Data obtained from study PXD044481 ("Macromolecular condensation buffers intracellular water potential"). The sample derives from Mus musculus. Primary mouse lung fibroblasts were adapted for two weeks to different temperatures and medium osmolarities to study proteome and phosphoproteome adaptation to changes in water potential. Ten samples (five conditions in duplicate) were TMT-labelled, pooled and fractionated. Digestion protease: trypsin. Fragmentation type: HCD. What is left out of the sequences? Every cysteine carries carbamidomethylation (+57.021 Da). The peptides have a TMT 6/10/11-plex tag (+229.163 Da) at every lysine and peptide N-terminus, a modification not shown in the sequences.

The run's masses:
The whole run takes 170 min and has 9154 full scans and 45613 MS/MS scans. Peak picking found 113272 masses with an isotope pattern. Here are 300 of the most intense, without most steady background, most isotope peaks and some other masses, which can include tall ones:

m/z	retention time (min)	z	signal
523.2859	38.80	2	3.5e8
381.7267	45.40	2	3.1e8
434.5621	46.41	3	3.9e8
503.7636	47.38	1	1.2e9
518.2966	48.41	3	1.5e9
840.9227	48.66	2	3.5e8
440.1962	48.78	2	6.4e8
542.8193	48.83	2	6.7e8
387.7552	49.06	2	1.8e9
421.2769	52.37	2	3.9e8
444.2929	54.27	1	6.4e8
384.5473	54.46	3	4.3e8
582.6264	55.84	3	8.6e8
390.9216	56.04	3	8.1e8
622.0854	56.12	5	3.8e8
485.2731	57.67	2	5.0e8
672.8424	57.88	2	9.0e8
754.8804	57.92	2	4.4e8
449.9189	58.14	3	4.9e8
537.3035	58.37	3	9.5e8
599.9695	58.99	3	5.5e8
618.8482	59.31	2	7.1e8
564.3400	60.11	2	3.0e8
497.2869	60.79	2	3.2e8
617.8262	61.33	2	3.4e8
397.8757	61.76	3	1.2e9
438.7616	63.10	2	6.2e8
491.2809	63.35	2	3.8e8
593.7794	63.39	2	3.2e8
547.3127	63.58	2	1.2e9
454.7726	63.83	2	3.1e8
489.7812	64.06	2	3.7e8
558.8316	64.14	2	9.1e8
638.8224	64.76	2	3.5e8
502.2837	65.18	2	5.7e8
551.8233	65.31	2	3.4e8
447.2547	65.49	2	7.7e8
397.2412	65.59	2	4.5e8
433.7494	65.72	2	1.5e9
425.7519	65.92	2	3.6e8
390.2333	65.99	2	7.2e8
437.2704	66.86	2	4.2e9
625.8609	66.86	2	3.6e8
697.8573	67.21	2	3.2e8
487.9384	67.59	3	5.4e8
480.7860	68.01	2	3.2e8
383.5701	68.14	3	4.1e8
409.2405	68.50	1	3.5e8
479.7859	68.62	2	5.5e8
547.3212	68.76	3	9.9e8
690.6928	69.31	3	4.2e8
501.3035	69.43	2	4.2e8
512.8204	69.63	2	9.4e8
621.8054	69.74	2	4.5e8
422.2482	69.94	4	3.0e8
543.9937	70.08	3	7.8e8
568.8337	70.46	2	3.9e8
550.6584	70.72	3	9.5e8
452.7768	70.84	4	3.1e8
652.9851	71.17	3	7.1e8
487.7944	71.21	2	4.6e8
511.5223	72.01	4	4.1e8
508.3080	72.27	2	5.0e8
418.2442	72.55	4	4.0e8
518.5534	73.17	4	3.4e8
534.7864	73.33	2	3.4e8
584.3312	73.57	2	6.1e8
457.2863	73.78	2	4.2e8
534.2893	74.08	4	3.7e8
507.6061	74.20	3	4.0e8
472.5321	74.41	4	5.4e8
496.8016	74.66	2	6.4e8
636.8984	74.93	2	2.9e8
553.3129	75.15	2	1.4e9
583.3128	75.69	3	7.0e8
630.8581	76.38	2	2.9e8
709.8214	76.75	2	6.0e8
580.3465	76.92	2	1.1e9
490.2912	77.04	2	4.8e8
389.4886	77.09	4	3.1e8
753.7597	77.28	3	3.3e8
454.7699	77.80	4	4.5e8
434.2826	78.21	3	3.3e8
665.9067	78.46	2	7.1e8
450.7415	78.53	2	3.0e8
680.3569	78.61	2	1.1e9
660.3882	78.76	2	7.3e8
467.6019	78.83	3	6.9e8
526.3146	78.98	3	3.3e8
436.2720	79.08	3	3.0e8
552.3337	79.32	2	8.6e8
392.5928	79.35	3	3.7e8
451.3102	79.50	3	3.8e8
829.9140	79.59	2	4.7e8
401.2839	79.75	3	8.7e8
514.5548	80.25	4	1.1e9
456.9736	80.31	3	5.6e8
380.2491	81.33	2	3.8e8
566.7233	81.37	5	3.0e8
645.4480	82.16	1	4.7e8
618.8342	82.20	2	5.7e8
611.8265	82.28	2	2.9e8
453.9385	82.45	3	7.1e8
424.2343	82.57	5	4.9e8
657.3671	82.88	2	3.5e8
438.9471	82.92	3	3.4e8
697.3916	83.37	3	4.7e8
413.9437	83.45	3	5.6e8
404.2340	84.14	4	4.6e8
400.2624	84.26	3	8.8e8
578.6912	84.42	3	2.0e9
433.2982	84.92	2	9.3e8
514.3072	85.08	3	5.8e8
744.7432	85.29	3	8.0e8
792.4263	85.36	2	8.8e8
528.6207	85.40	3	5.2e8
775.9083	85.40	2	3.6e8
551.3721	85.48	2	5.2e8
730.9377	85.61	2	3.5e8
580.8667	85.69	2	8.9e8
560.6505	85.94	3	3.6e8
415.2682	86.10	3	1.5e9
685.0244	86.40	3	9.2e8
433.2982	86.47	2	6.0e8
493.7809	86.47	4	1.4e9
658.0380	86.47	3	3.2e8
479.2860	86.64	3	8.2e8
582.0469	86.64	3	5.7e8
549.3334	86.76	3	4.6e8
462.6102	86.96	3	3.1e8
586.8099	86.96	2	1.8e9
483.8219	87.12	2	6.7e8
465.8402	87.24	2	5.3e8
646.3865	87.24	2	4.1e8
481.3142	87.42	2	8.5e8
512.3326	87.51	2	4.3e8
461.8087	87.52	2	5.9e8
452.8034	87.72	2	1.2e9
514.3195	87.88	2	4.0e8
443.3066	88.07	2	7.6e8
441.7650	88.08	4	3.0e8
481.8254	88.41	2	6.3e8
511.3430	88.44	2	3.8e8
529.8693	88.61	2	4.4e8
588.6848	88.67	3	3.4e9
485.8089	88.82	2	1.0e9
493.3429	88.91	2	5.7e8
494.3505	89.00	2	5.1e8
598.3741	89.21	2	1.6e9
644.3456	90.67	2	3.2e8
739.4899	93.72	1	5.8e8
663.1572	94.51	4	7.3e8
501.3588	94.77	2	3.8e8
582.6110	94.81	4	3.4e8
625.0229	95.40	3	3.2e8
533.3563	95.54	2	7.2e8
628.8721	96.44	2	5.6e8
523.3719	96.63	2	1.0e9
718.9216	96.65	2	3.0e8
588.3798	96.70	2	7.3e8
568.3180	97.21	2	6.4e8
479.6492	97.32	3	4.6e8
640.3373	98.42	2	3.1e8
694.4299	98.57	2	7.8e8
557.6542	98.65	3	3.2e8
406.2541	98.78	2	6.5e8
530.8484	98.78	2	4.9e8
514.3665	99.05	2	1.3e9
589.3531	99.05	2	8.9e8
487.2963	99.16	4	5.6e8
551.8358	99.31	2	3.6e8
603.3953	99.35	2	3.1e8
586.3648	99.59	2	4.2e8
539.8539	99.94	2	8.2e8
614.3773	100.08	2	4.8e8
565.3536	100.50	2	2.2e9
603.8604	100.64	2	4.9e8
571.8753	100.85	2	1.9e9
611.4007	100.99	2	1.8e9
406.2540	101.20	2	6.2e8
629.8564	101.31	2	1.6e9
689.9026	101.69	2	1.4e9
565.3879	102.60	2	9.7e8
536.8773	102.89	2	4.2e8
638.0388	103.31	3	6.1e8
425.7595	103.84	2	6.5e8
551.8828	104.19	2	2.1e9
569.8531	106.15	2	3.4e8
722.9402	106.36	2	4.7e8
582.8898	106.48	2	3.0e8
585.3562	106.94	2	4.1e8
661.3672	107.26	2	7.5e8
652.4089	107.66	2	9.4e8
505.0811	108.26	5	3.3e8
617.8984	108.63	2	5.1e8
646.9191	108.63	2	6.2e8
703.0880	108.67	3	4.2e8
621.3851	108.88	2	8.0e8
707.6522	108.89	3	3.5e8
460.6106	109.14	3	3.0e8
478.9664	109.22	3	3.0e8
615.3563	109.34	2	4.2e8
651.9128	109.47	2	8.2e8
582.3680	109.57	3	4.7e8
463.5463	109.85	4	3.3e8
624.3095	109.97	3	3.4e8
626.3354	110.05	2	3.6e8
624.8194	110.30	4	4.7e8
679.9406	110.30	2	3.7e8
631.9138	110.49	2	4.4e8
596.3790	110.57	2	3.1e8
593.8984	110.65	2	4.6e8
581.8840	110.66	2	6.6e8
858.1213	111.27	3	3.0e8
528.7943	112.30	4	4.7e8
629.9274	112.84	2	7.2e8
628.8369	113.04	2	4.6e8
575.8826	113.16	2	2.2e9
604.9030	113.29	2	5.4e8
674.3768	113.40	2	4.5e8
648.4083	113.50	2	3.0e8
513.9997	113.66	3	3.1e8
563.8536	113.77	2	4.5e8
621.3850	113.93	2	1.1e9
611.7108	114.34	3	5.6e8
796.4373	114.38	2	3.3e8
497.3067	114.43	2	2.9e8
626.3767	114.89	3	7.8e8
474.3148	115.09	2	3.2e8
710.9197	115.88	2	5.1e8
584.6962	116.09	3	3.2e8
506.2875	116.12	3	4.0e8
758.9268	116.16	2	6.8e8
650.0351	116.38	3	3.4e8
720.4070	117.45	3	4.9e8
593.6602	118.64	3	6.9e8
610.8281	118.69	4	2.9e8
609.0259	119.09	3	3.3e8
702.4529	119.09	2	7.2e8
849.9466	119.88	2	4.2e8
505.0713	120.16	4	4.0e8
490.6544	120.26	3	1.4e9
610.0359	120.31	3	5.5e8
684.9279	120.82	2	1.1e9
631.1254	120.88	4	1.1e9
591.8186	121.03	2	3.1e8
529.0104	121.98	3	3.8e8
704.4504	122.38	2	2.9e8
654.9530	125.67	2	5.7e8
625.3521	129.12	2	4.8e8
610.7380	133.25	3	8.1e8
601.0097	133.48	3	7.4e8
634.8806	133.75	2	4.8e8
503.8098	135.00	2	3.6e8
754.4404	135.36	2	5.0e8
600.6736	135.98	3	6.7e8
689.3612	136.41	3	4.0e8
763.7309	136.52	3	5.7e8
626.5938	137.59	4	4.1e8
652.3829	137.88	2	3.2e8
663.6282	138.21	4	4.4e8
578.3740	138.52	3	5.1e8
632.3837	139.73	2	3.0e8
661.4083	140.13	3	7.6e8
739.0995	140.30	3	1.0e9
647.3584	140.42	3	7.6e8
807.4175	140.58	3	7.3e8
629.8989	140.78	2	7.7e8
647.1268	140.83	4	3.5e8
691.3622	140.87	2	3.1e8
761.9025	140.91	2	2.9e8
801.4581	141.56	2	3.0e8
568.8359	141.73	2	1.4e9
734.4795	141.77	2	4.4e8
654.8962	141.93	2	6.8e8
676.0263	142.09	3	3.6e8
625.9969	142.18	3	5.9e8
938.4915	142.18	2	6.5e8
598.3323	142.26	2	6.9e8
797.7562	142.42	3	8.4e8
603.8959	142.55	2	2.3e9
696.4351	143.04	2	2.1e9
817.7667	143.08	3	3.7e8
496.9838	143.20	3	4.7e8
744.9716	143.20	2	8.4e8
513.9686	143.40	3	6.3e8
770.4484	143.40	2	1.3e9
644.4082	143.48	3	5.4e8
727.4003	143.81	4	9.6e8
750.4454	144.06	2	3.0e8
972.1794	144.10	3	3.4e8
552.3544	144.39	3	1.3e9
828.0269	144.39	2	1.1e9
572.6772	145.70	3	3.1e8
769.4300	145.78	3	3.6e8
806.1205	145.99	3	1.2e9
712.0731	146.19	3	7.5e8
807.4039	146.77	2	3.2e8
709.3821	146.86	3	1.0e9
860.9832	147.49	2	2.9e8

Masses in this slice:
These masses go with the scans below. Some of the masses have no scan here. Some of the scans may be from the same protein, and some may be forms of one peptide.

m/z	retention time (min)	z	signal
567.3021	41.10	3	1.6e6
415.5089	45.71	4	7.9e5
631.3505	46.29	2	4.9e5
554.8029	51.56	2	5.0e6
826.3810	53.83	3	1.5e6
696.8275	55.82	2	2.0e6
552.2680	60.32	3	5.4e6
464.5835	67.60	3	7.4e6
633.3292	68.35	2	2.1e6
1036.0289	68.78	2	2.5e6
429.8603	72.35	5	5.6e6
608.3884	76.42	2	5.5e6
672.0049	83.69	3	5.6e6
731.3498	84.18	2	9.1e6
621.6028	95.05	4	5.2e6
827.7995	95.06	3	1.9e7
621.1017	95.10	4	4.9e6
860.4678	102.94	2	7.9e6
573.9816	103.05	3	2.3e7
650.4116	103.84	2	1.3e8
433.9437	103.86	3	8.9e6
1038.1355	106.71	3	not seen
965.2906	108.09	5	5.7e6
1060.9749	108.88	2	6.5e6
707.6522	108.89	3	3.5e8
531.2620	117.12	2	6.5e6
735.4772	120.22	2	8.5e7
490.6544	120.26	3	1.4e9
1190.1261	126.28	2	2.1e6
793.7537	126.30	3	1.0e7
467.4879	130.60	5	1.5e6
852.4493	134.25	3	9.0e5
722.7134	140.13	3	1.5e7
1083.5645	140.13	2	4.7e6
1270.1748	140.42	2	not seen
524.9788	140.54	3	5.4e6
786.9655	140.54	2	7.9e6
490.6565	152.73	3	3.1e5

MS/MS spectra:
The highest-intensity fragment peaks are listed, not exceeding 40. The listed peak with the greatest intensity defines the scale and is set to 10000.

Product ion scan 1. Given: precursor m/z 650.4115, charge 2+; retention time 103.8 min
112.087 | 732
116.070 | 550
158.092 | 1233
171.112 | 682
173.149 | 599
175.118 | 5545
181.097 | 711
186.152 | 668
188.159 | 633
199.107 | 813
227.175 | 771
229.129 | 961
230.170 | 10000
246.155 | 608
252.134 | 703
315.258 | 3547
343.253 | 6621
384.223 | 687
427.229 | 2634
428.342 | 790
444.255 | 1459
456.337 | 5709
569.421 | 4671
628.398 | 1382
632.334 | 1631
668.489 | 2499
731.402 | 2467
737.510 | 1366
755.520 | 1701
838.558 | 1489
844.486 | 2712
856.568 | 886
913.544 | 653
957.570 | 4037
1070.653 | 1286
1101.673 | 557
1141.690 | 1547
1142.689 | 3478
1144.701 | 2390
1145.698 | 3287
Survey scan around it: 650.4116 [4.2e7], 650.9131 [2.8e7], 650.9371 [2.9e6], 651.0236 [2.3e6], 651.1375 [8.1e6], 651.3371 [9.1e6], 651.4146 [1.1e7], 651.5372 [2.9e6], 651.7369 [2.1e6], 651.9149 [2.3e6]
Likeliest peptide: LLIVSTPTAR
P(correct): 99%
Annotation:
y1 175.118
y2 246.155
y4 444.255
y6 632.334
y7 731.402
y8 844.486
y9 957.570
b1 343.253
b2 456.337
b3 569.421
b4 668.489
b5 755.520
b6 856.568
y1-NH3 158.092
y2-NH3 229.129
y4-NH3 427.229
b5-H2O 737.510
b6-H2O 838.558
a1 315.258
a2 428.342
int(TP-CO) 171.112
int(TP-H2O) 181.097
int(TP) 199.107
int(LI) 227.175
imm(R-NH3) 112.087
cleaved tag 230.170

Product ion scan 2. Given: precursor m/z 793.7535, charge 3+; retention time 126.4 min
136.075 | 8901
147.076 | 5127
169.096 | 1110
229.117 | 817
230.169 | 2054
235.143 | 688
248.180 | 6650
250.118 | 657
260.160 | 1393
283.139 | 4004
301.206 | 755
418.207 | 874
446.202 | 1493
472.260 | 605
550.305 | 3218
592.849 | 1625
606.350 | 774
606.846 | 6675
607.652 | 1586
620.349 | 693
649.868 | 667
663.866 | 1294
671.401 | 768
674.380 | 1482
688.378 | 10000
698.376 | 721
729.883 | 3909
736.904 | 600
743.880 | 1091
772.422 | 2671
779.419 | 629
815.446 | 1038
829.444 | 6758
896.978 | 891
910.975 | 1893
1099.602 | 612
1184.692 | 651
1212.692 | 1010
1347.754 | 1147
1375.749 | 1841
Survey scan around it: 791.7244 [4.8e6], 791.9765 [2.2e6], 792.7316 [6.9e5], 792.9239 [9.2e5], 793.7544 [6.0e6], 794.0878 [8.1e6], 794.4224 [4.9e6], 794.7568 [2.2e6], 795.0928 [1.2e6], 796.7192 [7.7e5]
Likeliest peptide: GRLDSGQVGLYPANYVEAIQ
P(correct): 99%
Annotation:
y1 147.076
y2 260.160
b4 671.401
b6 815.446
b7++ 472.260
b9 1099.602
b9++ 550.305
b10 1212.692
b10++ 606.846
b11 1375.749
b11++ 688.378
b12++ 736.904
b13++ 772.422
b14++ 829.444
b15++ 910.975
a10 1184.692
a11 1347.754
int(PA) 169.096
int(LD) 229.117
int(PAN) 283.139
int(YPAN) 446.202
imm(Y) 136.075
cleaved tag 230.169

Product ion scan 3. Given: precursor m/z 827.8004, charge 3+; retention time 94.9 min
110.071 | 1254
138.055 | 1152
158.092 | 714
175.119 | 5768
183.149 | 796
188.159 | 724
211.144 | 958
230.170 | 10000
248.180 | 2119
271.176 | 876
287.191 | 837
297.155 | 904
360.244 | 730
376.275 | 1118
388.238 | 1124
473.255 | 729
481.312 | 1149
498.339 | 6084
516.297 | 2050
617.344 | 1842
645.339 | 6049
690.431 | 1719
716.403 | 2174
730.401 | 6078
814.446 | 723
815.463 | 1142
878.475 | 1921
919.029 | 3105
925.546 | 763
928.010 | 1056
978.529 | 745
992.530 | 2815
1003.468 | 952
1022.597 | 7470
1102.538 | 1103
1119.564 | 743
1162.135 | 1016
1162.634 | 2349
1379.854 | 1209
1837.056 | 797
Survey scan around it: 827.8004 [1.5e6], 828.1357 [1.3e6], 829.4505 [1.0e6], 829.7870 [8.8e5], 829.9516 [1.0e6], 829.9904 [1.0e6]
Likeliest peptide: GTQEPCTVKPAQVEPLLR
P(correct): 99%
Annotation:
y1 175.119
y4 498.339
y8 925.546
y9 1022.597
y10 1379.854
y10++ 690.431
y14 1837.056
y14++ 919.029
b1 287.191
b2 388.238
b3 516.297
b4 645.339
b7 1003.468
b8 1102.538
b9++ 730.401
b11++ 814.446
b12++ 878.475
b13++ 928.010
b14++ 992.530
y1-NH3 158.092
y2-NH3 271.176
y4-NH3 481.312
a2 360.244
a4 617.344
int(PL-CO) 183.149
int(PL) 211.144
int(PAQ) 297.155
int(PCTVK) 815.463
cleaved tag 230.170

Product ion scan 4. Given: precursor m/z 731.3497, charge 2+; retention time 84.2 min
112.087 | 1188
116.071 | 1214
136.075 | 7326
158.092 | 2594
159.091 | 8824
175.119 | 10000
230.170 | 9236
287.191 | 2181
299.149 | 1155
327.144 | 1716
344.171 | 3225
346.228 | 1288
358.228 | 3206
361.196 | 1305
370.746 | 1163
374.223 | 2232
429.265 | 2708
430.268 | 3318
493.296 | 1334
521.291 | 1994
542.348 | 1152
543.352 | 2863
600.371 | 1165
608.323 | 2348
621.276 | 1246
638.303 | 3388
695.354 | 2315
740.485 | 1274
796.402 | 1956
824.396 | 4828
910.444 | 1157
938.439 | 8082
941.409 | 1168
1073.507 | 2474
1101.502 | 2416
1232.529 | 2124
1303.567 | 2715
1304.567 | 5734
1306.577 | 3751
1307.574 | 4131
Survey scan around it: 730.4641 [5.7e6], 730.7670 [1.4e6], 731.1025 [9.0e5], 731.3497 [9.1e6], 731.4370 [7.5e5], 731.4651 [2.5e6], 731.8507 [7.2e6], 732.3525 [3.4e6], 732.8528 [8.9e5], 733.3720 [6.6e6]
Likeliest peptide: GSFSSENYWR
P(correct): 99%
Annotation:
y1 175.119
y2 361.196
y4 638.303
y7 941.409
b1 287.191
b2 374.223
b3 521.291
b4 608.323
b5 695.354
b6 824.396
b7 938.439
b8 1101.502
y1-NH3 158.092
y2-NH3 344.171
y4-NH3 621.276
a2 346.228
a3 493.296
a6 796.402
a7 910.444
a8 1073.507
imm(R-NH3) 112.087
imm(Y) 136.075
imm(W) 159.091
cleaved tag 230.170

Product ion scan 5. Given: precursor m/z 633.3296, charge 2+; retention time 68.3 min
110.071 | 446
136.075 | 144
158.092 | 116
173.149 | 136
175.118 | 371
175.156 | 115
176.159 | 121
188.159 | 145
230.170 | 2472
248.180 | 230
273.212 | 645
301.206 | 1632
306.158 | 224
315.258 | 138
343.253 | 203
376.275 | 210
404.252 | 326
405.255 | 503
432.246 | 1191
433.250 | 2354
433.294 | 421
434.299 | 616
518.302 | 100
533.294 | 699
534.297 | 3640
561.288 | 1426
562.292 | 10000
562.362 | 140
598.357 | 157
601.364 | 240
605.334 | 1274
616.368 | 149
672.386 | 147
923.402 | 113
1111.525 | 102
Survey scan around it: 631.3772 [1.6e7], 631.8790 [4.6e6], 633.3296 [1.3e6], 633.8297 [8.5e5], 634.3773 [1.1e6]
Likeliest peptide: IICQSEMR
P(correct): 75%
Not ruled out: LLCEVCSR, 10%
The evidence is split between these peptides.
Annotation, taking the likeliest candidate:
y1 175.118
y2 306.158
y7 923.402
b1 343.253
b3 616.368
y1-NH3 158.092
b3-H2O 598.357
a1 315.258
cleaved tag 230.170

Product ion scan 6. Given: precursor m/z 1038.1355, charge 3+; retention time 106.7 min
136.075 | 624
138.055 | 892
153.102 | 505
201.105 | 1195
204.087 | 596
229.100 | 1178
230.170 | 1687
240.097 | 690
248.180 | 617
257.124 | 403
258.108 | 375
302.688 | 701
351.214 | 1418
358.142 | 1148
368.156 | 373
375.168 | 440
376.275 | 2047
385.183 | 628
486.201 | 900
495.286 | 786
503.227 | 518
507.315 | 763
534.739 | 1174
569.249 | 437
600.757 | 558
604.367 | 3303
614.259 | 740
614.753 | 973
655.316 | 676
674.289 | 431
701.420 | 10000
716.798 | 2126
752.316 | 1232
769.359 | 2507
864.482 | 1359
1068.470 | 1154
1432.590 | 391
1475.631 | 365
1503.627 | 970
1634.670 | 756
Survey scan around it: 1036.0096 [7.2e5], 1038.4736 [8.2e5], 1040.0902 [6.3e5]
Likeliest peptide: AGHCNPSDCFGAMPMEQQYPPMK selected as M+1
P(correct): 95%
Annotation:
y1 376.275
y2 507.315
y3 604.367
y3++ 302.688
y4 701.420
y4++ 351.214
y5 864.482
b3 495.286
b4 655.316
b5 769.359
b5++ 385.183
b8 1068.470
b8++ 534.739
b9++ 614.753
b11 1432.590
b11++ 716.798
b12 1503.627
b12++ 752.316
b13 1634.670
a12 1475.631
int(MP-CO) 201.105
int(MP) 229.100
int(EQ-H2O) 240.097
int(QQ) 257.124
int(EQ) 258.108
int(PME) 358.142
int(PMEQ) 486.201
int(PMEQQ) 614.259
imm(Y) 136.075
cleaved tag 230.170

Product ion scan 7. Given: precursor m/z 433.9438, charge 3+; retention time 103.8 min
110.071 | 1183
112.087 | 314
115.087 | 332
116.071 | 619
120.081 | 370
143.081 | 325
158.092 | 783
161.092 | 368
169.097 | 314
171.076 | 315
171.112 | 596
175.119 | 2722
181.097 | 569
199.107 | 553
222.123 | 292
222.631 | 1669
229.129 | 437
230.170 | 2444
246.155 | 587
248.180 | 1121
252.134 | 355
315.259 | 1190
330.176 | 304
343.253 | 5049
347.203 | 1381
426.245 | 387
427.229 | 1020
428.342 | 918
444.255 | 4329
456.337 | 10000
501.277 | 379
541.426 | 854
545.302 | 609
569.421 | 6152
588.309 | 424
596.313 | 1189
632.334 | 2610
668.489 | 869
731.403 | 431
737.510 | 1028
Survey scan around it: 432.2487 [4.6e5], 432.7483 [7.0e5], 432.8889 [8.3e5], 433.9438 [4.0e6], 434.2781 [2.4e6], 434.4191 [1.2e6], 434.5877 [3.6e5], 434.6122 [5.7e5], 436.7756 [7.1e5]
Same neutral mass as scan 1, in a different charge state and at about the same time. The peaks in common include scan 1's b2, b3, b4, y1, y2, y4, y6 and y7.
Likeliest peptide: LLIVSTPTAR
P(correct): 99%
Annotation:
y1 175.119
y2 246.155
y3 347.203
y4 444.255
y4++ 222.631
y5 545.302
y6 632.334
y7 731.403
b1 343.253
b2 456.337
b3 569.421
b4 668.489
y1-NH3 158.092
y2-NH3 229.129
y3-NH3 330.176
y4-H2O 426.245
y4-NH3 427.229
b5-H2O 737.510
a1 315.259
a2 428.342
a3 541.426
int(TP-CO) 171.112
int(TP-H2O) 181.097
int(TP) 199.107
imm(R-NH3) 112.087
cleaved tag 230.170

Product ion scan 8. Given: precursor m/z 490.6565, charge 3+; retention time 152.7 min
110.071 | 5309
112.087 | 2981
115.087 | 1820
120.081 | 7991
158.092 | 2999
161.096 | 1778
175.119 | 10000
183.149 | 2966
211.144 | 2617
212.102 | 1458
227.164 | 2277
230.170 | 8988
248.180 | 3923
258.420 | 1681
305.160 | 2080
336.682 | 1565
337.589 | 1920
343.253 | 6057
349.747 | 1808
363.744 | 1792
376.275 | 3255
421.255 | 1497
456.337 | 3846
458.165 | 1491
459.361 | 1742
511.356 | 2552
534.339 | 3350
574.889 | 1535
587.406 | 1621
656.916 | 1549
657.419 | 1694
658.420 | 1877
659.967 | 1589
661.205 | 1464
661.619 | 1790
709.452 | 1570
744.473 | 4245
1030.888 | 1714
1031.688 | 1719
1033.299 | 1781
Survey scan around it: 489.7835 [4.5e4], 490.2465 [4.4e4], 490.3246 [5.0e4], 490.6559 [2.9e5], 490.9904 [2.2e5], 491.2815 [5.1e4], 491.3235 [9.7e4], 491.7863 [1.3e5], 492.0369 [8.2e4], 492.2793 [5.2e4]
Likeliest peptide: LINRPIIVFR
P(correct): 99%
Annotation:
y1 175.119
y3 421.255
y4 534.339
y6 744.473
b1 343.253
b2 456.337
b4++ 363.744
b8++ 574.889
y1-NH3 158.092
y2-NH3 305.160
b4-NH3 709.452
b7-H2O 1031.688
int(PI-CO) 183.149
int(PI) 211.144
imm(R-NH3) 112.087
imm(F) 120.081
cleaved tag 230.170

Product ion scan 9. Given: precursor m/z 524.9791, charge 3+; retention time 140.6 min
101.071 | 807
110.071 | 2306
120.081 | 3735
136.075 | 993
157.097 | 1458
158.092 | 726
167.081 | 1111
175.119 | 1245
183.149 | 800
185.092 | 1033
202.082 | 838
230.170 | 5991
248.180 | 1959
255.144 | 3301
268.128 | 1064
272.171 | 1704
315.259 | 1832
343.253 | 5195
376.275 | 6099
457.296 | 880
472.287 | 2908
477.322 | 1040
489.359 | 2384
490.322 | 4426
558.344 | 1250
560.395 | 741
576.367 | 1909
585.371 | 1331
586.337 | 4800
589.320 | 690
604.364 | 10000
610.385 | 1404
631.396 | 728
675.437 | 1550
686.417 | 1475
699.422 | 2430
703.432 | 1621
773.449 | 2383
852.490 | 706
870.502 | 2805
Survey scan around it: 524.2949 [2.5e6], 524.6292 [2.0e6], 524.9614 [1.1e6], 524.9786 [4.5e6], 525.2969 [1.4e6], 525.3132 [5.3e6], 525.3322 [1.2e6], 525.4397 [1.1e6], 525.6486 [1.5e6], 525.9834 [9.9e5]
Likeliest peptide: IFNVPSTLSLPR
P(correct): 99%
Annotation:
y1 175.119
y2 272.171
y4 472.287
y5 585.371
y6 686.417
y7 773.449
y8 870.502
b1 343.253
b2 490.322
b3 604.364
b4 703.432
y1-NH3 158.092
y2-NH3 255.144
y8-H2O 852.490
a1 315.259
a3 576.367
a4 675.437
int(PS-CO) 157.097
int(PS-H2O) 167.081
int(PS) 185.092
imm(F) 120.081
cleaved tag 230.170

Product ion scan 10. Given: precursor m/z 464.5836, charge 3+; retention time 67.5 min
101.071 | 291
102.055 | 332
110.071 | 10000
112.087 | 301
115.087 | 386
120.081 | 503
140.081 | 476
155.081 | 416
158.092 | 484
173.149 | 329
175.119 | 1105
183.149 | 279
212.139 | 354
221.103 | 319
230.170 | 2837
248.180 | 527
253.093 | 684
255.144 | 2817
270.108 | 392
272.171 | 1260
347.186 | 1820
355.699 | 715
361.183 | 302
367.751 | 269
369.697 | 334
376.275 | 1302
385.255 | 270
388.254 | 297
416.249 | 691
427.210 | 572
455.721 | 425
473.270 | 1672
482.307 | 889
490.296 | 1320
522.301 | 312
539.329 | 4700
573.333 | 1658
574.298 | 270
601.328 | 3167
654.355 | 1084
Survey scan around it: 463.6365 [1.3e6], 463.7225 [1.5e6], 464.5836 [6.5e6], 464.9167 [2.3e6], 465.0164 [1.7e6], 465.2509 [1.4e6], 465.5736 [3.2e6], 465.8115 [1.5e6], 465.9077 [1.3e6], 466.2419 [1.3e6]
Likeliest peptide: WGQHDGPLPR
P(correct): 99%
Annotation:
y1 175.119
y2 272.171
y3 385.255
y4 482.307
y5 539.329
y6 654.355
b1 416.249
b2 473.270
b3 601.328
b4++ 369.697
b5++ 427.210
b6++ 455.721
y1-NH3 158.092
y2-NH3 255.144
y5-NH3 522.301
b4-NH3++ 361.183
a1 388.254
a3 573.333
int(GP) 155.081
int(HD) 253.093
int(DGP) 270.108
imm(Q) 101.071
imm(H) 110.071
imm(R-NH3) 112.087
cleaved tag 230.170

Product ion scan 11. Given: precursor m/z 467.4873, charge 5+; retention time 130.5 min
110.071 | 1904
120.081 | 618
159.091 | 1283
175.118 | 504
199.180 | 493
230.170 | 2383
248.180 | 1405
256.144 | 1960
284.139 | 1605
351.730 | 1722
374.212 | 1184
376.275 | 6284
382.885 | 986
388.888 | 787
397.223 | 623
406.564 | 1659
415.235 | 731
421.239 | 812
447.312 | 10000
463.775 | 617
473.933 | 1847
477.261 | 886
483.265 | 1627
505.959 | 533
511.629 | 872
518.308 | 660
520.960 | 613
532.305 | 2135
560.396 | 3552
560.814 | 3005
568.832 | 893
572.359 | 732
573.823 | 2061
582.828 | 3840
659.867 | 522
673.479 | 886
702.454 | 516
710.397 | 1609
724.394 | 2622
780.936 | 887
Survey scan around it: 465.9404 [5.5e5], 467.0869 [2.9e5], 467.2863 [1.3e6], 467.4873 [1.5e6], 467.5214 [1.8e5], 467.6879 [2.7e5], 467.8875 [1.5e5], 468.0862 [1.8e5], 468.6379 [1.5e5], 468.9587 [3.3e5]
Likeliest peptide: KDHSHTPWIVIIAK selected as M+1
P(correct): 99%
Annotation:
y1 376.275
y2 447.312
y3 560.396
y4 673.479
b2 702.454
b2++ 351.730
b4++ 463.775
b5++ 532.305
b6++ 582.828
b6+++ 388.888
b7+++ 421.239
b8++ 724.394
b8+++ 483.265
b9++ 780.936
b9+++ 520.960
b6-H2O++ 573.823
int(PW-CO) 256.144
int(PW) 284.139
int(PWI) 397.223
imm(H) 110.071
imm(W) 159.091
cleaved tag 230.170

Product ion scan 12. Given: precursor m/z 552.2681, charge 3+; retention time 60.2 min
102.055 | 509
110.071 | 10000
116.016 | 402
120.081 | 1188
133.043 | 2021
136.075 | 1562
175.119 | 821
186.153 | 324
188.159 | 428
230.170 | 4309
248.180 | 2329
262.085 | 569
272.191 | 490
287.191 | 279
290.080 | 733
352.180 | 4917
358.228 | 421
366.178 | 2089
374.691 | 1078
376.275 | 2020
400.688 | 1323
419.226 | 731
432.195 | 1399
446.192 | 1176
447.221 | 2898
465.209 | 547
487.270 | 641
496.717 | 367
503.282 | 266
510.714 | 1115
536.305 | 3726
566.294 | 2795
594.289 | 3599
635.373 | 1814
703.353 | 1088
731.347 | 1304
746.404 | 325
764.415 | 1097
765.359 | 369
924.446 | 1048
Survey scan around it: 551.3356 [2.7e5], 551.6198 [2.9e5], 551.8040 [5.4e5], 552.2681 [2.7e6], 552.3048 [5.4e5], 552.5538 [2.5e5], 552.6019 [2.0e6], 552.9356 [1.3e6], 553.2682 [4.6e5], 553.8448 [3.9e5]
Likeliest peptide: GCFHCEVCK
P(correct): 99%
Annotation:
y1 376.275
y2 536.305
y3 635.373
y4 764.415
y5 924.446
b1 287.191
b2 447.221
b3 594.289
b4 731.347
b4++ 366.178
b5++ 446.192
b6++ 510.714
y4-H2O 746.404
a2 419.226
a3 566.294
a4 703.353
int(CE-CO) 262.085
int(CE) 290.080
imm(E) 102.055
imm(H) 110.071
imm(F) 120.081
imm(C(cam)) 133.043
cleaved tag 230.170

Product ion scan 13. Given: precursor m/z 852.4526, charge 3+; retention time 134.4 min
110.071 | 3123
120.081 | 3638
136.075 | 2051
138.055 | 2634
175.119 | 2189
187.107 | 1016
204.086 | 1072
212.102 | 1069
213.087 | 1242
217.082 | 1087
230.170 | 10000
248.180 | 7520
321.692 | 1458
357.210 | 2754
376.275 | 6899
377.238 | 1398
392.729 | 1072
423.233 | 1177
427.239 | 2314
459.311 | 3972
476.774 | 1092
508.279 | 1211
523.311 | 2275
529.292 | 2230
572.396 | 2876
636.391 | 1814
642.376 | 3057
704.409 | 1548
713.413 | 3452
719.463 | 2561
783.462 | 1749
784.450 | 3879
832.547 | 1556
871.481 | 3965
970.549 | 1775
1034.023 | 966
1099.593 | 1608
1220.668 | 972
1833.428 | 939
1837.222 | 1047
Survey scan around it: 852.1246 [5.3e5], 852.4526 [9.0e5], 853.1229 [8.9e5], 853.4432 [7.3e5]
Likeliest peptide: NGQLAASVETAGDSELFLM(+15.99)K
P(correct): 99%
Annotation:
y1 376.275
y2 523.311
y3 636.391
y4 783.462
b3 529.292
b4 642.376
b5 713.413
b6 784.450
b7 871.481
b8 970.549
b9 1099.593
y2-CH4SO 459.311
y3-CH4SO 572.396
y4-CH4SO 719.463
y5-CH4SO 832.547
y9-CH4SO 1220.668
imm(F) 120.081
cleaved tag 230.170

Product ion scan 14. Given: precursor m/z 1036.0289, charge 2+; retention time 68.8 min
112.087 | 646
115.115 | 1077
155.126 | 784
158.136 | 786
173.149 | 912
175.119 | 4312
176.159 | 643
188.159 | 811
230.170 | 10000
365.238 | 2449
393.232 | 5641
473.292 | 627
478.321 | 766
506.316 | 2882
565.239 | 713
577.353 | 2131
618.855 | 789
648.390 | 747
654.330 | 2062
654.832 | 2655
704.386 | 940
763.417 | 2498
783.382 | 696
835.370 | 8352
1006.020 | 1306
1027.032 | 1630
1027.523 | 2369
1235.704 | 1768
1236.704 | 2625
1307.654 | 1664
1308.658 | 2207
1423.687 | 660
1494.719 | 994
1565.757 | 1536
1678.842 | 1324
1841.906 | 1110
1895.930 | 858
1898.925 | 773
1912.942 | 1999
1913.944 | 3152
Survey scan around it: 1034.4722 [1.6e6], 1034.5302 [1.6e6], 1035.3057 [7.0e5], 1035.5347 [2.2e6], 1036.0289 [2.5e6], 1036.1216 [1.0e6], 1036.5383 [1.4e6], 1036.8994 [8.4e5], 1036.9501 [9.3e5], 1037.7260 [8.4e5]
Likeliest peptide: no peptide assigned

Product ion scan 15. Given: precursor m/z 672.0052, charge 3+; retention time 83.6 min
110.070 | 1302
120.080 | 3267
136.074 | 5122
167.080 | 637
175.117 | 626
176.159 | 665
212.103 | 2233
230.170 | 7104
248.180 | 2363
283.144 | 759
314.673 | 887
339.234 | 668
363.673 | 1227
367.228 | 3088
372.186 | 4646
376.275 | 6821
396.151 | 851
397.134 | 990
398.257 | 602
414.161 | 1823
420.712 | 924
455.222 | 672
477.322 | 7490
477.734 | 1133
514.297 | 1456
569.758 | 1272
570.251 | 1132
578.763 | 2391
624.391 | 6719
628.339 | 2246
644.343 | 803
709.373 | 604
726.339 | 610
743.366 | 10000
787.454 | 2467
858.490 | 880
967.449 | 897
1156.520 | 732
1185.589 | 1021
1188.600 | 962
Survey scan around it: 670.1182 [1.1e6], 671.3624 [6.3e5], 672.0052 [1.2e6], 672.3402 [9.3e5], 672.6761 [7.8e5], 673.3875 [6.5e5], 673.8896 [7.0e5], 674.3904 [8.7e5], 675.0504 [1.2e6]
Likeliest peptide: HFNDPNSDAYFTK
P(correct): 99%
Annotation:
y1 376.275
y2 477.322
y3 624.391
y4 787.454
y5 858.490
b1 367.228
b2 514.297
b3 628.339
b3++ 314.673
b4 743.366
b4++ 372.186
b5++ 420.712
b6++ 477.734
b8 1156.520
b8++ 578.763
b4-NH3 726.339
b4-NH3++ 363.673
b8-H2O++ 569.758
b8-NH3++ 570.251
a1 339.234
int(PN) 212.103
int(DPNS) 414.161
imm(H) 110.070
imm(F) 120.080
imm(Y) 136.074
cleaved tag 230.170

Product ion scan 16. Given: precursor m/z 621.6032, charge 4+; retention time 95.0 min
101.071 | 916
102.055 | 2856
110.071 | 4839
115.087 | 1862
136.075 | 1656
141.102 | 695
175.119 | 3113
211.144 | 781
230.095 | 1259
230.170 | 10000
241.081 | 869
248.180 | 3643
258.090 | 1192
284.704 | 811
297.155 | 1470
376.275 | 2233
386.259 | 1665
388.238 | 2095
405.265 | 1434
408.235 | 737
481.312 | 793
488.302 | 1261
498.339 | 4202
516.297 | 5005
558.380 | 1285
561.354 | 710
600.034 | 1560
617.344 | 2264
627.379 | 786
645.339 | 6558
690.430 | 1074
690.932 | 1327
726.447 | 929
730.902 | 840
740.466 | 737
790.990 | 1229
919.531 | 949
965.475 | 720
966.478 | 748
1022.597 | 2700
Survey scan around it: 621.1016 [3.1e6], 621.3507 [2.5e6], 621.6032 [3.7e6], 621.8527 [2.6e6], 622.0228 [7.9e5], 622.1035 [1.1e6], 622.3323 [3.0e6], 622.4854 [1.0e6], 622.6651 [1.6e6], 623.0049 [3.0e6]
Likeliest peptide: GTQEPCTVKPAQVEPLLR selected as M+2
P(correct): 99%
Annotation:
y1 175.119
y4 498.339
y5 627.379
y6 726.447
y9 1022.597
y10++ 690.430
b2 388.238
b3 516.297
b4 645.339
y4-NH3 481.312
a3 488.302
a4 617.344
int(PAQ) 297.155
int(TVK) 558.380
imm(Q) 101.071
imm(E) 102.055
cleaved tag 230.170
y10++ iso1 690.932

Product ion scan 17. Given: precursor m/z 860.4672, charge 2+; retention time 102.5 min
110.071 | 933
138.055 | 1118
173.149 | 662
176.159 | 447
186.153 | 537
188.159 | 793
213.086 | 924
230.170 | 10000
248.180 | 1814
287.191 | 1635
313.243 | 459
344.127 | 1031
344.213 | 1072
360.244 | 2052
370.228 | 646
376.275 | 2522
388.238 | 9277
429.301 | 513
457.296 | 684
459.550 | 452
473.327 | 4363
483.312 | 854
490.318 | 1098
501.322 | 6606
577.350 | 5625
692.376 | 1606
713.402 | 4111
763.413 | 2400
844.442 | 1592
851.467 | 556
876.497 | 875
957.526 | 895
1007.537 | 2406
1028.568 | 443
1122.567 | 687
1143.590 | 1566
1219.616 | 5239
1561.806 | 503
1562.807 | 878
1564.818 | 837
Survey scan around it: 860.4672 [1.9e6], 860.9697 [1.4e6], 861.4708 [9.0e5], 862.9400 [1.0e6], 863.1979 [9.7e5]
Likeliest peptide: GTIPDMIADSNK
P(correct): 99%
Annotation:
y1 376.275
y2 490.318
y3 577.350
y4 692.376
y5 763.413
y6 876.497
y7 1007.537
y8 1122.567
y9 1219.616
b1 287.191
b2 388.238
b3 501.322
b5 713.402
b6 844.442
b7 957.526
b8 1028.568
b9 1143.590
b2-H2O 370.228
b3-H2O 483.312
a2 360.244
a3 473.327
precursor-H2O++ 851.467
int(PD) 213.086
int(PDM) 344.127
cleaved tag 230.170

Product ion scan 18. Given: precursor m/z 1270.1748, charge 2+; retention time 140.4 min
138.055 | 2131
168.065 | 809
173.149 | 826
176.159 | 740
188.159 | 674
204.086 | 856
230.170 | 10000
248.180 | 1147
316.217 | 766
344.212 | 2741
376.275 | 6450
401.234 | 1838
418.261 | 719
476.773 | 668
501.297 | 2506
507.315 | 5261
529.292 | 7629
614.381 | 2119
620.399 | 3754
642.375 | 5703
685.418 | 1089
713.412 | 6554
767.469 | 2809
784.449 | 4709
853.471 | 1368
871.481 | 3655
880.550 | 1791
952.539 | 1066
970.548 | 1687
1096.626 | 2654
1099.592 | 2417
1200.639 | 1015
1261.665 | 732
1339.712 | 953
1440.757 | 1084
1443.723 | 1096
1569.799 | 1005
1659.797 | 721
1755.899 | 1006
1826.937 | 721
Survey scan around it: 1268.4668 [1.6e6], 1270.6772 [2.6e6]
Relative to scan 13, this peptide measures about 16.00 Da lighter. The peaks in common include scan 13's b3, b4, b5, b6, b7, b8, b9 and y1. Shifted by that mass: scan 13's y2 to 507.315, y3 to 620.399, y4 to 767.469.
Likeliest peptide: NGQLAASVETAGDSELFLMK
P(correct): 99%
Annotation:
y1 376.275
y2 507.315
y3 620.399
y4 767.469
y5 880.550
y7 1096.626
y10 1339.712
y11 1440.757
y12 1569.799
y14 1755.899
y15 1826.937
b1 344.212
b2 401.234
b3 529.292
b4 642.375
b5 713.412
b6 784.449
b7 871.481
b8 970.548
b9 1099.592
b10 1200.639
b13 1443.723
b15 1659.797
b7-H2O 853.471
b8-H2O 952.539
a1 316.217
a3 501.297
a4 614.381
a5 685.418
precursor-NH3++ 1261.665
cleaved tag 230.170

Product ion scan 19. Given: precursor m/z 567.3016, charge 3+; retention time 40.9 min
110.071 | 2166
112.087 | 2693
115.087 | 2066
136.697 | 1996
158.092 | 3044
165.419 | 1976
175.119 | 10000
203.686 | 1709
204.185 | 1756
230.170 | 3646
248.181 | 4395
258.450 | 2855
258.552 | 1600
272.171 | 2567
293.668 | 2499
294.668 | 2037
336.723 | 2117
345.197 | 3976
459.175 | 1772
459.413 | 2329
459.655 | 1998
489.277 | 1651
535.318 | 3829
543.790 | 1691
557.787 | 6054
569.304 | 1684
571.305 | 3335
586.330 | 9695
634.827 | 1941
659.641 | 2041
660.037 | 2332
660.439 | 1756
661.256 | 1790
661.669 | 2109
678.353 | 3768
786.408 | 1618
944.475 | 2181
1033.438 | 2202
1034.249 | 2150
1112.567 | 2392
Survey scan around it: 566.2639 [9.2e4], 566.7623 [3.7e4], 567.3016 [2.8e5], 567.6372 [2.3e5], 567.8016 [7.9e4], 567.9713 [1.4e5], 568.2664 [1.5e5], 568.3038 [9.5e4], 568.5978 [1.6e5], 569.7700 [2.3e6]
Likeliest peptide: DSRPASAAEPGGSLR
P(correct): 99%
Annotation:
y1 175.119
y5 489.277
y6 586.330
y6++ 293.668
y8 786.408
y10 944.475
y12 1112.567
y14++ 678.353
b1 345.197
b3++ 294.668
b9++ 557.787
b11++ 634.827
y1-NH3 158.092
y6-NH3 569.304
b3-NH3 571.305
imm(R-NH3) 112.087
cleaved tag 230.170

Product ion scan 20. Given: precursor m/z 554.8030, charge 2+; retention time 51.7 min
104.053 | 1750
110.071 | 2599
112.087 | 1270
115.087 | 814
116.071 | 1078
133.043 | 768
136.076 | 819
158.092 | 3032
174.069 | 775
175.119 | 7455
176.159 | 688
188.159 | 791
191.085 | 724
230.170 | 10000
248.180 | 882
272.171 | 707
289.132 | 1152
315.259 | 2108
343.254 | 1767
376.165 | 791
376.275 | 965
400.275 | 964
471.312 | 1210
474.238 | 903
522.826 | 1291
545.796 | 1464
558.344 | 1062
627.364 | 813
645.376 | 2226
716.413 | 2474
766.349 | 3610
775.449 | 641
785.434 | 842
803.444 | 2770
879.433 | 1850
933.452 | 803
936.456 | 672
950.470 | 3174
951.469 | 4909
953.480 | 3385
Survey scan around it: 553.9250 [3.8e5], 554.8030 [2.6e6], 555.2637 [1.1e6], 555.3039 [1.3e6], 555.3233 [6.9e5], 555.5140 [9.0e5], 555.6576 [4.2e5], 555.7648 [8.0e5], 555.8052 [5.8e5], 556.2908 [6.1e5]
Likeliest peptide: LGASSASMR
P(correct): 99%
Annotation:
y1 175.119
y8 766.349
b1 343.254
b2 400.275
b3 471.312
b4 558.344
b5 645.376
b6 716.413
b7 803.444
y1-NH3 158.092
y2-NH3 289.132
y3-NH3 376.165
b5-H2O 627.364
b7-H2O 785.434
a1 315.259
a7 775.449
precursor-H2O++ 545.796
imm(M) 104.053
imm(R-NH3) 112.087
cleaved tag 230.170

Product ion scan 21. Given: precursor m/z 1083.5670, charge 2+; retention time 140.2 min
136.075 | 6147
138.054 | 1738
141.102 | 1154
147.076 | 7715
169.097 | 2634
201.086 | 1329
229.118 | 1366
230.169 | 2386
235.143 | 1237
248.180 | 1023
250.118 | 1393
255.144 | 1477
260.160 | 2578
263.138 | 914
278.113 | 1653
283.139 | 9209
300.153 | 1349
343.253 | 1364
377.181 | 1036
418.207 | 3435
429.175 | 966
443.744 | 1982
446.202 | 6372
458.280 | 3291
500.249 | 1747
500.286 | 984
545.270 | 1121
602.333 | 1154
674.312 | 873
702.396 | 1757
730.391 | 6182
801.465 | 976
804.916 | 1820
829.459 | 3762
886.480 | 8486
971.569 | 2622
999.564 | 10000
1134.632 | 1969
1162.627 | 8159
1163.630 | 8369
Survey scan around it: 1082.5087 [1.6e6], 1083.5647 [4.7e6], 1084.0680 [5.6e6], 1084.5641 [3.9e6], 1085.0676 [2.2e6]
Against scan 2, the neutral mass is about 213.12 Da lighter. Shared peaks include that scan's y1 and y2. Moved by the same mass: scan 2's b4 to 458.280 (b2 here), b6 to 602.333 (b4 here), b9 to 886.480 (b7 here), b10 to 999.564 (b8 here), b11 to 1162.627 (b9 here).
Likeliest peptide: LDSGQVGLYPANYVEAIQ
P(correct): 99%
Annotation:
y1 147.076
y2 260.160
b1 343.253
b2 458.280
b4 602.333
b5 730.391
b6 829.459
b7 886.480
b8 999.564
b9 1162.627
a5 702.396
a6 801.465
a8 971.569
a9 1134.632
int(PA-CO) 141.102
int(PA) 169.097
int(EA) 201.086
int(VE) 229.118
int(YV-CO) 235.143
int(NY-CO) 250.118
int(YV) 263.138
int(NY) 278.113
int(PAN) 283.139
int(VEA) 300.153
int(NYV) 377.181
int(YPAN) 446.202
int(PANYV) 545.270
int(PANYVE) 674.312
imm(Y) 136.075
cleaved tag 230.169
b9 iso1 1163.630

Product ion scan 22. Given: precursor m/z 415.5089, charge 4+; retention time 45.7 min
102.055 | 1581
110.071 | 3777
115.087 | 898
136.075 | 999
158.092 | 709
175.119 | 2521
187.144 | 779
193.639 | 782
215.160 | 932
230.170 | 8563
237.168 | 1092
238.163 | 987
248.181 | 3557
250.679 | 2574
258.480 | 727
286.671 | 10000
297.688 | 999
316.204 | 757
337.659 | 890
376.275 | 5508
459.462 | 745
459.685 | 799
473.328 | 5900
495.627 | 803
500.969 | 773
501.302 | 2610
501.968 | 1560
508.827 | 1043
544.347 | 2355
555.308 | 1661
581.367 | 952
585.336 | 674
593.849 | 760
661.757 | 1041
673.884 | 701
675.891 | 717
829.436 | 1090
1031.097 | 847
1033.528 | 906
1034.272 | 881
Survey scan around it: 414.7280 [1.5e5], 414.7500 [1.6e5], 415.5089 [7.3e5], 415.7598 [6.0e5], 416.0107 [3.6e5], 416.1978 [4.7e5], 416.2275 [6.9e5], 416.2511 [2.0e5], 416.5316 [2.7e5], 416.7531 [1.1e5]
Likeliest peptide: RADAGEKPK
P(correct): 99%
Annotation:
y1 376.275
y2 473.328
y2++ 237.168
y5++ 508.827
y6++ 544.347
b1++ 193.639
b3++ 286.671
b6 829.436
b7++ 593.849
b3-NH3 555.308
b7-NH3++ 585.336
imm(E) 102.055
cleaved tag 230.170

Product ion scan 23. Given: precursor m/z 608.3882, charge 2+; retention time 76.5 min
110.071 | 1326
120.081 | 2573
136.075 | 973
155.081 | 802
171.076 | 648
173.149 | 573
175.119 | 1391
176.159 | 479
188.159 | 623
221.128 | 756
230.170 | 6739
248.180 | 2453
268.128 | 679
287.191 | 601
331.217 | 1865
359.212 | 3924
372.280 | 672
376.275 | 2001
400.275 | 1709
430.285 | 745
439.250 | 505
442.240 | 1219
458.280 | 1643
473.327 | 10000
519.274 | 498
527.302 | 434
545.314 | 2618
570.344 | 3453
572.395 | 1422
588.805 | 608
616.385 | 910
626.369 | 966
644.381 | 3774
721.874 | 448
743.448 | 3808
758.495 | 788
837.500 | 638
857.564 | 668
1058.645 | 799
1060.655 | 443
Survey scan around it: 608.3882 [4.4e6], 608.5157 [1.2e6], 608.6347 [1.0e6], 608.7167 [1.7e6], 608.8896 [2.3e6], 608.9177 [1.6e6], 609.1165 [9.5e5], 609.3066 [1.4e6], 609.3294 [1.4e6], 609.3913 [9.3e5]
Likeliest peptide: EVSVVPK
P(correct): 99%
Annotation:
y1 376.275
y2 473.327
y3 572.395
y5 758.495
y6 857.564
b1 359.212
b2 458.280
b3 545.314
b4 644.381
b5 743.448
b3-H2O 527.302
b4-H2O 626.369
a1 331.217
a2 430.285
a4 616.385
cleaved tag 230.170

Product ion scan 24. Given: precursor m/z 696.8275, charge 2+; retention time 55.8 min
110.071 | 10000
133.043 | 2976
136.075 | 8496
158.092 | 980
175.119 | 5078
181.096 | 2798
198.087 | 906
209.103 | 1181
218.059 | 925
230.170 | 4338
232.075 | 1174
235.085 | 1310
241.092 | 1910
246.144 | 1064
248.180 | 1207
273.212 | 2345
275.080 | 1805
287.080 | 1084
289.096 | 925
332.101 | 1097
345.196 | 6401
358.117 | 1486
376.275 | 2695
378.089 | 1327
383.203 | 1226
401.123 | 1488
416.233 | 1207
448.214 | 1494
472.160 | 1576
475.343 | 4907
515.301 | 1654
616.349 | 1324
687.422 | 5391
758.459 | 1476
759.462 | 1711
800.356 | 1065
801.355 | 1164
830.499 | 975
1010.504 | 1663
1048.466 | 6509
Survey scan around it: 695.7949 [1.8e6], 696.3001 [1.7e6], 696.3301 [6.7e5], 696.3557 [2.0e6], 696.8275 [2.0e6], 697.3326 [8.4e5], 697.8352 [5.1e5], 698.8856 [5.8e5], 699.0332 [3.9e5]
Likeliest peptide: DPTWSETGDR
P(correct): 90%
Annotation:
y1 175.119
y4 448.214
y9 1048.466
b1 345.196
y1-NH3 158.092
a3 515.301
cleaved tag 230.170

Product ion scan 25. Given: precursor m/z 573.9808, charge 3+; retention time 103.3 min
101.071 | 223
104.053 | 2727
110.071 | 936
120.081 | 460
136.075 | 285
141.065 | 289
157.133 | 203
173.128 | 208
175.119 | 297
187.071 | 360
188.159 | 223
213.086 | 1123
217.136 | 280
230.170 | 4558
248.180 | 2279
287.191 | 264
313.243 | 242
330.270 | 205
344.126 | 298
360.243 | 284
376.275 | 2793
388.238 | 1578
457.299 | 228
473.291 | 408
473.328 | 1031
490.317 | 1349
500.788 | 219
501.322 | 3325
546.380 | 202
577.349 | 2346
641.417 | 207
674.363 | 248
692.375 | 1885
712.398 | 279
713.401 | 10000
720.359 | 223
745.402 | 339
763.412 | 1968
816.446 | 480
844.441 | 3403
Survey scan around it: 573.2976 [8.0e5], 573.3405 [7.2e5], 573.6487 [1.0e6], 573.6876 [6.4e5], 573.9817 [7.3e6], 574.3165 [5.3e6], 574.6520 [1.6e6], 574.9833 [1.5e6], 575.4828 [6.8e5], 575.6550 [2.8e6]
The same neutral mass as scan 17, at another charge. The peaks in common include that scan's b3, b5, b6, y1, y2, y3, y4 and y5.
Likeliest peptide: GTIPDMIADSNK
P(correct): 99%
Annotation:
y1 376.275
y2 490.317
y3 577.349
y4 692.375
y5 763.412
b1 287.191
b2 388.238
b3 501.322
b5 713.401
b6 844.441
y2-NH3 473.291
y4-H2O 674.363
y5-H2O 745.402
a2 360.243
a3 473.328
a6 816.446
int(AD) 187.071
int(PD) 213.086
int(PDM) 344.126
imm(M) 104.053
cleaved tag 230.170

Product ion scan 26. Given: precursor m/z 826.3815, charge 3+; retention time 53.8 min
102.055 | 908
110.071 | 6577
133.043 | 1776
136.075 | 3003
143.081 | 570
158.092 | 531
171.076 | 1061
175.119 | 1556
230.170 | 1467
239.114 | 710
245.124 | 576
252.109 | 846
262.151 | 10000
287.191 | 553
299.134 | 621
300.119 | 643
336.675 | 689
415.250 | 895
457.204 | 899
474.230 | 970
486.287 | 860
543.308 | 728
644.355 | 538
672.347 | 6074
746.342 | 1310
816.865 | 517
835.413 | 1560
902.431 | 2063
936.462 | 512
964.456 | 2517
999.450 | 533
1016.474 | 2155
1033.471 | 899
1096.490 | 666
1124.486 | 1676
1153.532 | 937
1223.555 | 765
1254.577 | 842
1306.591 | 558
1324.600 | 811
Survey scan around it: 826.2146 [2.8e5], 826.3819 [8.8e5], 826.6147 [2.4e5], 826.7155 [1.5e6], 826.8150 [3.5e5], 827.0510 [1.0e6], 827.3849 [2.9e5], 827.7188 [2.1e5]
Likeliest peptide: GQAGEYECVTHNGVNSAPDSR
P(correct): 99%
Annotation:
y1 175.119
y2 262.151
y4 474.230
y7 746.342
y9 902.431
y10 1016.474
y11 1153.532
y12 1254.577
b1 287.191
b2 415.250
b3 486.287
b4 543.308
b5 672.347
b6 835.413
b7 964.456
b8 1124.486
b9 1223.555
b10 1324.600
b13++ 816.865
y1-NH3 158.092
y2-NH3 245.124
y4-NH3 457.204
y10-NH3 999.450
b10-H2O 1306.591
a5 644.355
a7 936.462
a8 1096.490
int(TH) 239.114
int(HN) 252.109
int(PDS) 300.119
imm(E) 102.055
imm(H) 110.071
imm(C(cam)) 133.043
imm(Y) 136.075
cleaved tag 230.170

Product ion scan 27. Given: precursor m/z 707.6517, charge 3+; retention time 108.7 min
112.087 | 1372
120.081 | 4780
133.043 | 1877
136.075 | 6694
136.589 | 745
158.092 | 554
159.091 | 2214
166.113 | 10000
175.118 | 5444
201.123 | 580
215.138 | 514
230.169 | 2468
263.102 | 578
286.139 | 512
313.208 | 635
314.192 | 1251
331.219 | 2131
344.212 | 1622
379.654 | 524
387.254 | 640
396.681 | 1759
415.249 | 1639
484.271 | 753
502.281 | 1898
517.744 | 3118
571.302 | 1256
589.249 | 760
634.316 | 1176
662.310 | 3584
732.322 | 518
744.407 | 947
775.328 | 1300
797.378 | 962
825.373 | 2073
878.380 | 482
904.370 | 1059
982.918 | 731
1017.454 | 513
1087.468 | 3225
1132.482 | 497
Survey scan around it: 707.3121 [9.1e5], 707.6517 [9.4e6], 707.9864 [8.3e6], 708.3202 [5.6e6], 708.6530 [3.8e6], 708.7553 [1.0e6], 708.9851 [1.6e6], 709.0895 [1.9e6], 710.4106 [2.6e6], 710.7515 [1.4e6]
Likeliest peptide: NASCYFDIEWCDRR
P(correct): 99%
Annotation:
y1 175.118
y2 331.219
y2++ 166.113
y5++ 396.681
y7++ 517.744
b1 344.212
b2 415.249
b3 502.281
b4 662.310
b5 825.373
b7 1087.468
y1-NH3 158.092
y2-H2O 313.208
y2-NH3 314.192
y4-NH3 589.249
y5-NH3 775.328
y6-NH3 904.370
y7-NH3 1017.454
y8-NH3 1132.482
b3-H2O 484.271
a2 387.254
a4 634.316
a5 797.378
int(FD) 263.102
imm(R-NH3) 112.087
imm(F) 120.081
imm(C(cam)) 133.043
imm(Y) 136.075
imm(W) 159.091
cleaved tag 230.169

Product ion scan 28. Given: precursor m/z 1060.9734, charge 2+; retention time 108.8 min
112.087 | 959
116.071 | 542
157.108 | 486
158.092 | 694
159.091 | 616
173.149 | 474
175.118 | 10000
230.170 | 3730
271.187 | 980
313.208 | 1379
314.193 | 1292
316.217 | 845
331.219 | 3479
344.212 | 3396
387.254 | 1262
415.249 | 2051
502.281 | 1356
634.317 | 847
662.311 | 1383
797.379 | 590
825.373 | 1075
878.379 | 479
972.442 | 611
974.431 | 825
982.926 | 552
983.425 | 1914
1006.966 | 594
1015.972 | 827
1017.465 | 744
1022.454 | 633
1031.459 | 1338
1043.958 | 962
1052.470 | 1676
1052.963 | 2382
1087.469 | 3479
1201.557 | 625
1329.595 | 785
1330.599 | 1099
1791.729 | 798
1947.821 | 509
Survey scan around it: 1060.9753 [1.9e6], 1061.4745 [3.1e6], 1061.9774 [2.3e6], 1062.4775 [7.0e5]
Same neutral mass as scan 27, at another charge and at about the same time. Shared peaks include that scan's b1, b2, b3, b4, b5, b7, y1 and y2.
Likeliest peptide: NASCYFDIEWCDRR
P(correct): 99%
Annotation:
y1 175.118
y2 331.219
b1 344.212
b2 415.249
b3 502.281
b4 662.311
b5 825.373
b6 972.442
b7 1087.469
b9 1329.595
y1-H2O 157.108
y1-NH3 158.092
y2-H2O 313.208
y2-NH3 314.193
a1 316.217
a2 387.254
a4 634.317
a5 797.379
precursor-NH3++ 1052.470
imm(R-NH3) 112.087
imm(W) 159.091
cleaved tag 230.170
precursor-NH3++ iso1 1052.963
b9 iso1 1330.599

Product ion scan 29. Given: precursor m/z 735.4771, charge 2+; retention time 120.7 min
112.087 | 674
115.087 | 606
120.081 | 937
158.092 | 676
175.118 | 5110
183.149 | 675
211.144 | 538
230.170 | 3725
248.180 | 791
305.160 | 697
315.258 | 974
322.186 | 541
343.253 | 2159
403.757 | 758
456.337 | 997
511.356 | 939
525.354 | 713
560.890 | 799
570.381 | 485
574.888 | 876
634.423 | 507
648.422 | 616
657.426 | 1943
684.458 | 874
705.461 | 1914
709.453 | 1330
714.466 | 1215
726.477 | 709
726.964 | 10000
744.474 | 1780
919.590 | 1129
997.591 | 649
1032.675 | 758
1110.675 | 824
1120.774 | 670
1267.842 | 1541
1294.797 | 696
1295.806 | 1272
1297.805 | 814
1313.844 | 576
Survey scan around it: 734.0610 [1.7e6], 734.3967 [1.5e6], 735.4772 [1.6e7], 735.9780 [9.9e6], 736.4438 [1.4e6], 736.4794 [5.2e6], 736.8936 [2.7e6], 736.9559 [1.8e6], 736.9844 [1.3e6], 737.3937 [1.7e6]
The same neutral mass as scan 8, at another charge, but 32 min earlier. Shared peaks include that scan's b1, b2, b8++, y1 and y6.
Likeliest peptide: LINRPIIVFR
P(correct): 99%
Annotation:
y1 175.118
y2 322.186
y6 744.474
b1 343.253
b2 456.337
b3 570.381
b4 726.477
b7++ 525.354
b8++ 574.888
b9++ 648.422
y1-NH3 158.092
y2-NH3 305.160
y8-NH3 997.591
y9-NH3 1110.675
b4-NH3 709.453
b5-NH3++ 403.757
b6-NH3 919.590
b7-NH3 1032.675
a1 315.258
precursor-NH3++ 726.964
int(PI-CO) 183.149
int(PI) 211.144
imm(R-NH3) 112.087
imm(F) 120.081
cleaved tag 230.170

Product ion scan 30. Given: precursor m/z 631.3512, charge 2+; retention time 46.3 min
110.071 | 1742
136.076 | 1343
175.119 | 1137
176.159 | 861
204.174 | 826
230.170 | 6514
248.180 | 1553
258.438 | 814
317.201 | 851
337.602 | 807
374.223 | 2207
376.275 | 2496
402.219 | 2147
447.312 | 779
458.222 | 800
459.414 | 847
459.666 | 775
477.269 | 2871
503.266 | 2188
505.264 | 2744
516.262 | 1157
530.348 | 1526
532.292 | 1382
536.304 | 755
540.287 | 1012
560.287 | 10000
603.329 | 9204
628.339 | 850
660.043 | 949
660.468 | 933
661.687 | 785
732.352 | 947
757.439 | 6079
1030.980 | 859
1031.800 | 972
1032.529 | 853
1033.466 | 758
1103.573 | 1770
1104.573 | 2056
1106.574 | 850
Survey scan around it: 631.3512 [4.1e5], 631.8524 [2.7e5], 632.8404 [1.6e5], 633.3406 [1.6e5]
Likeliest peptide: SGMP(+15.99)GGPGK
P(correct): 99%
Annotation:
y1 376.275
y3 530.348
y6 757.439
b1 317.201
b2 374.223
b3 505.264
b6 732.352
a3 477.269
cleaved tag 230.170

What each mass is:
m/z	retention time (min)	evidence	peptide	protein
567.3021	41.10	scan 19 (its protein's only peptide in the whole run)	DSRPASAAEPGGSLR	C2cd2l (rests on one peptide)
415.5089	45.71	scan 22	RADAGEKPK	Qars1
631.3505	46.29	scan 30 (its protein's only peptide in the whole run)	SGMP(+15.99)GGPGK	Col16a1 (rests on one peptide)
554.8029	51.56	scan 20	LGASSASMR	Iglon5
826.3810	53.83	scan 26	GQAGEYECVTHNGVNSAPDSR	Iglon5
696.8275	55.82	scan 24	DPTWSETGDR	Pan3
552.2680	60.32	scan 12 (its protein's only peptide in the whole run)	GCFHCEVCK	Nebl (rests on one peptide)
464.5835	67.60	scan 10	WGQHDGPLPR	Pan3
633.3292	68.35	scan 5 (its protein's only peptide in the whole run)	IICQSEMR (uncertain)	Lrrk1, if the peptide is right (rests on one peptide)
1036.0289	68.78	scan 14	unassigned	-
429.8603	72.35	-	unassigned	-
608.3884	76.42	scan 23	EVSVVPK	Zfyve1
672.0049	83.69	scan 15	HFNDPNSDAYFTK	Pan3
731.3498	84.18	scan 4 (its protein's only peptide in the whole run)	GSFSSENYWR	Alkbh5 (rests on one peptide)
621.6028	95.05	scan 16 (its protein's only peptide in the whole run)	GTQEPCTVKPAQVEPLLR selected as M+2	Naprt (rests on one peptide)
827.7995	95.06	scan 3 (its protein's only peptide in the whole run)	GTQEPCTVKPAQVEPLLR	Naprt (rests on one peptide)
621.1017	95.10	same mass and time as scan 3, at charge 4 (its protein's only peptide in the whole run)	GTQEPCTVKPAQVEPLLR	Naprt (rests on one peptide)
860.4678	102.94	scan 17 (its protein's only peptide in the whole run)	GTIPDMIADSNK	Nae1 (rests on one peptide)
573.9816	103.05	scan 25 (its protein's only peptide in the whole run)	GTIPDMIADSNK	Nae1 (rests on one peptide)
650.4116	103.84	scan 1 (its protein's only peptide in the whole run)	LLIVSTPTAR	Srpx (rests on one peptide)
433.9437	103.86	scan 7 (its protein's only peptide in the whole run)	LLIVSTPTAR	Srpx (rests on one peptide)
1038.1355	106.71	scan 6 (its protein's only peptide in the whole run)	AGHCNPSDCFGAMPMEQQYPPMK selected as M+1	Col16a1 (rests on one peptide)
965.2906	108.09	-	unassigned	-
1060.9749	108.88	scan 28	NASCYFDIEWCDRR	Fscn1
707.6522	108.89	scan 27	NASCYFDIEWCDRR	Fscn1
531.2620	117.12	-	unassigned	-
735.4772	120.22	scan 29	LINRPIIVFR	Fscn1
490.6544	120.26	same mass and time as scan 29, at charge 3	LINRPIIVFR	Fscn1
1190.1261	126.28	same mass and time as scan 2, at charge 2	GRLDSGQVGLYPANYVEAIQ	Pacsin2
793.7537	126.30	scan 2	GRLDSGQVGLYPANYVEAIQ	Pacsin2
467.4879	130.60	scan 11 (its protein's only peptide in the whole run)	KDHSHTPWIVIIAK selected as M+1	Nae1 (rests on one peptide)
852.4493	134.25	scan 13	NGQLAASVETAGDSELFLM(+15.99)K	Fscn1
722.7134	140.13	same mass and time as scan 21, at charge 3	LDSGQVGLYPANYVEAIQ	Pacsin2
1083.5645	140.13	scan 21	LDSGQVGLYPANYVEAIQ	Pacsin2
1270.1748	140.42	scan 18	NGQLAASVETAGDSELFLMK	Fscn1
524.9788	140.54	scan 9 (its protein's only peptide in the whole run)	IFNVPSTLSLPR	Mmp19 (rests on one peptide)
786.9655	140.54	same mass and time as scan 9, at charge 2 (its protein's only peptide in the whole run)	IFNVPSTLSLPR	Mmp19 (rests on one peptide)
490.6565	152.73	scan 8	LINRPIIVFR	Fscn1

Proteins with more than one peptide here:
- Scans 2 and 21: 2 peptides of Protein kinase C and casein kinase substrate in neurons protein 2 (Pacsin2, Q9WVE8). These scans cover residues 467-486 of its 486 residues.
- Scans 6 and 30: 2 peptides of Collagen alpha-1(XVI) chain (Col16a1, Q8BLX7). These scans cover residues 1361-1369 and 1551-1573 of its 1580 residues.
- Scans 8, 13, 18, 27, 28 and 29: 3 peptides of Fascin (Fscn1, Q61553). These scans cover residues 331-344 and 360-389 of its 493 residues.
- Scans 10, 15 and 24: 3 peptides of PAN2-PAN3 deadenylation complex subunit Pan3 (Pan3, Q640Q5). These scans cover residues 582-594, 597-606 and 799-808 of its 887 residues.
- Scans 11, 17 and 25: 2 peptides of NEDD8-activating enzyme E1 regulatory subunit (Nae1, Q8VBW6). These scans cover residues 207-220 and 327-338 of its 534 residues.
- Scans 20 and 26: 2 peptides of IgLON family member 5 (Iglon5, Q8HW98). These scans cover residues 188-208 and 297-305 of its 336 residues.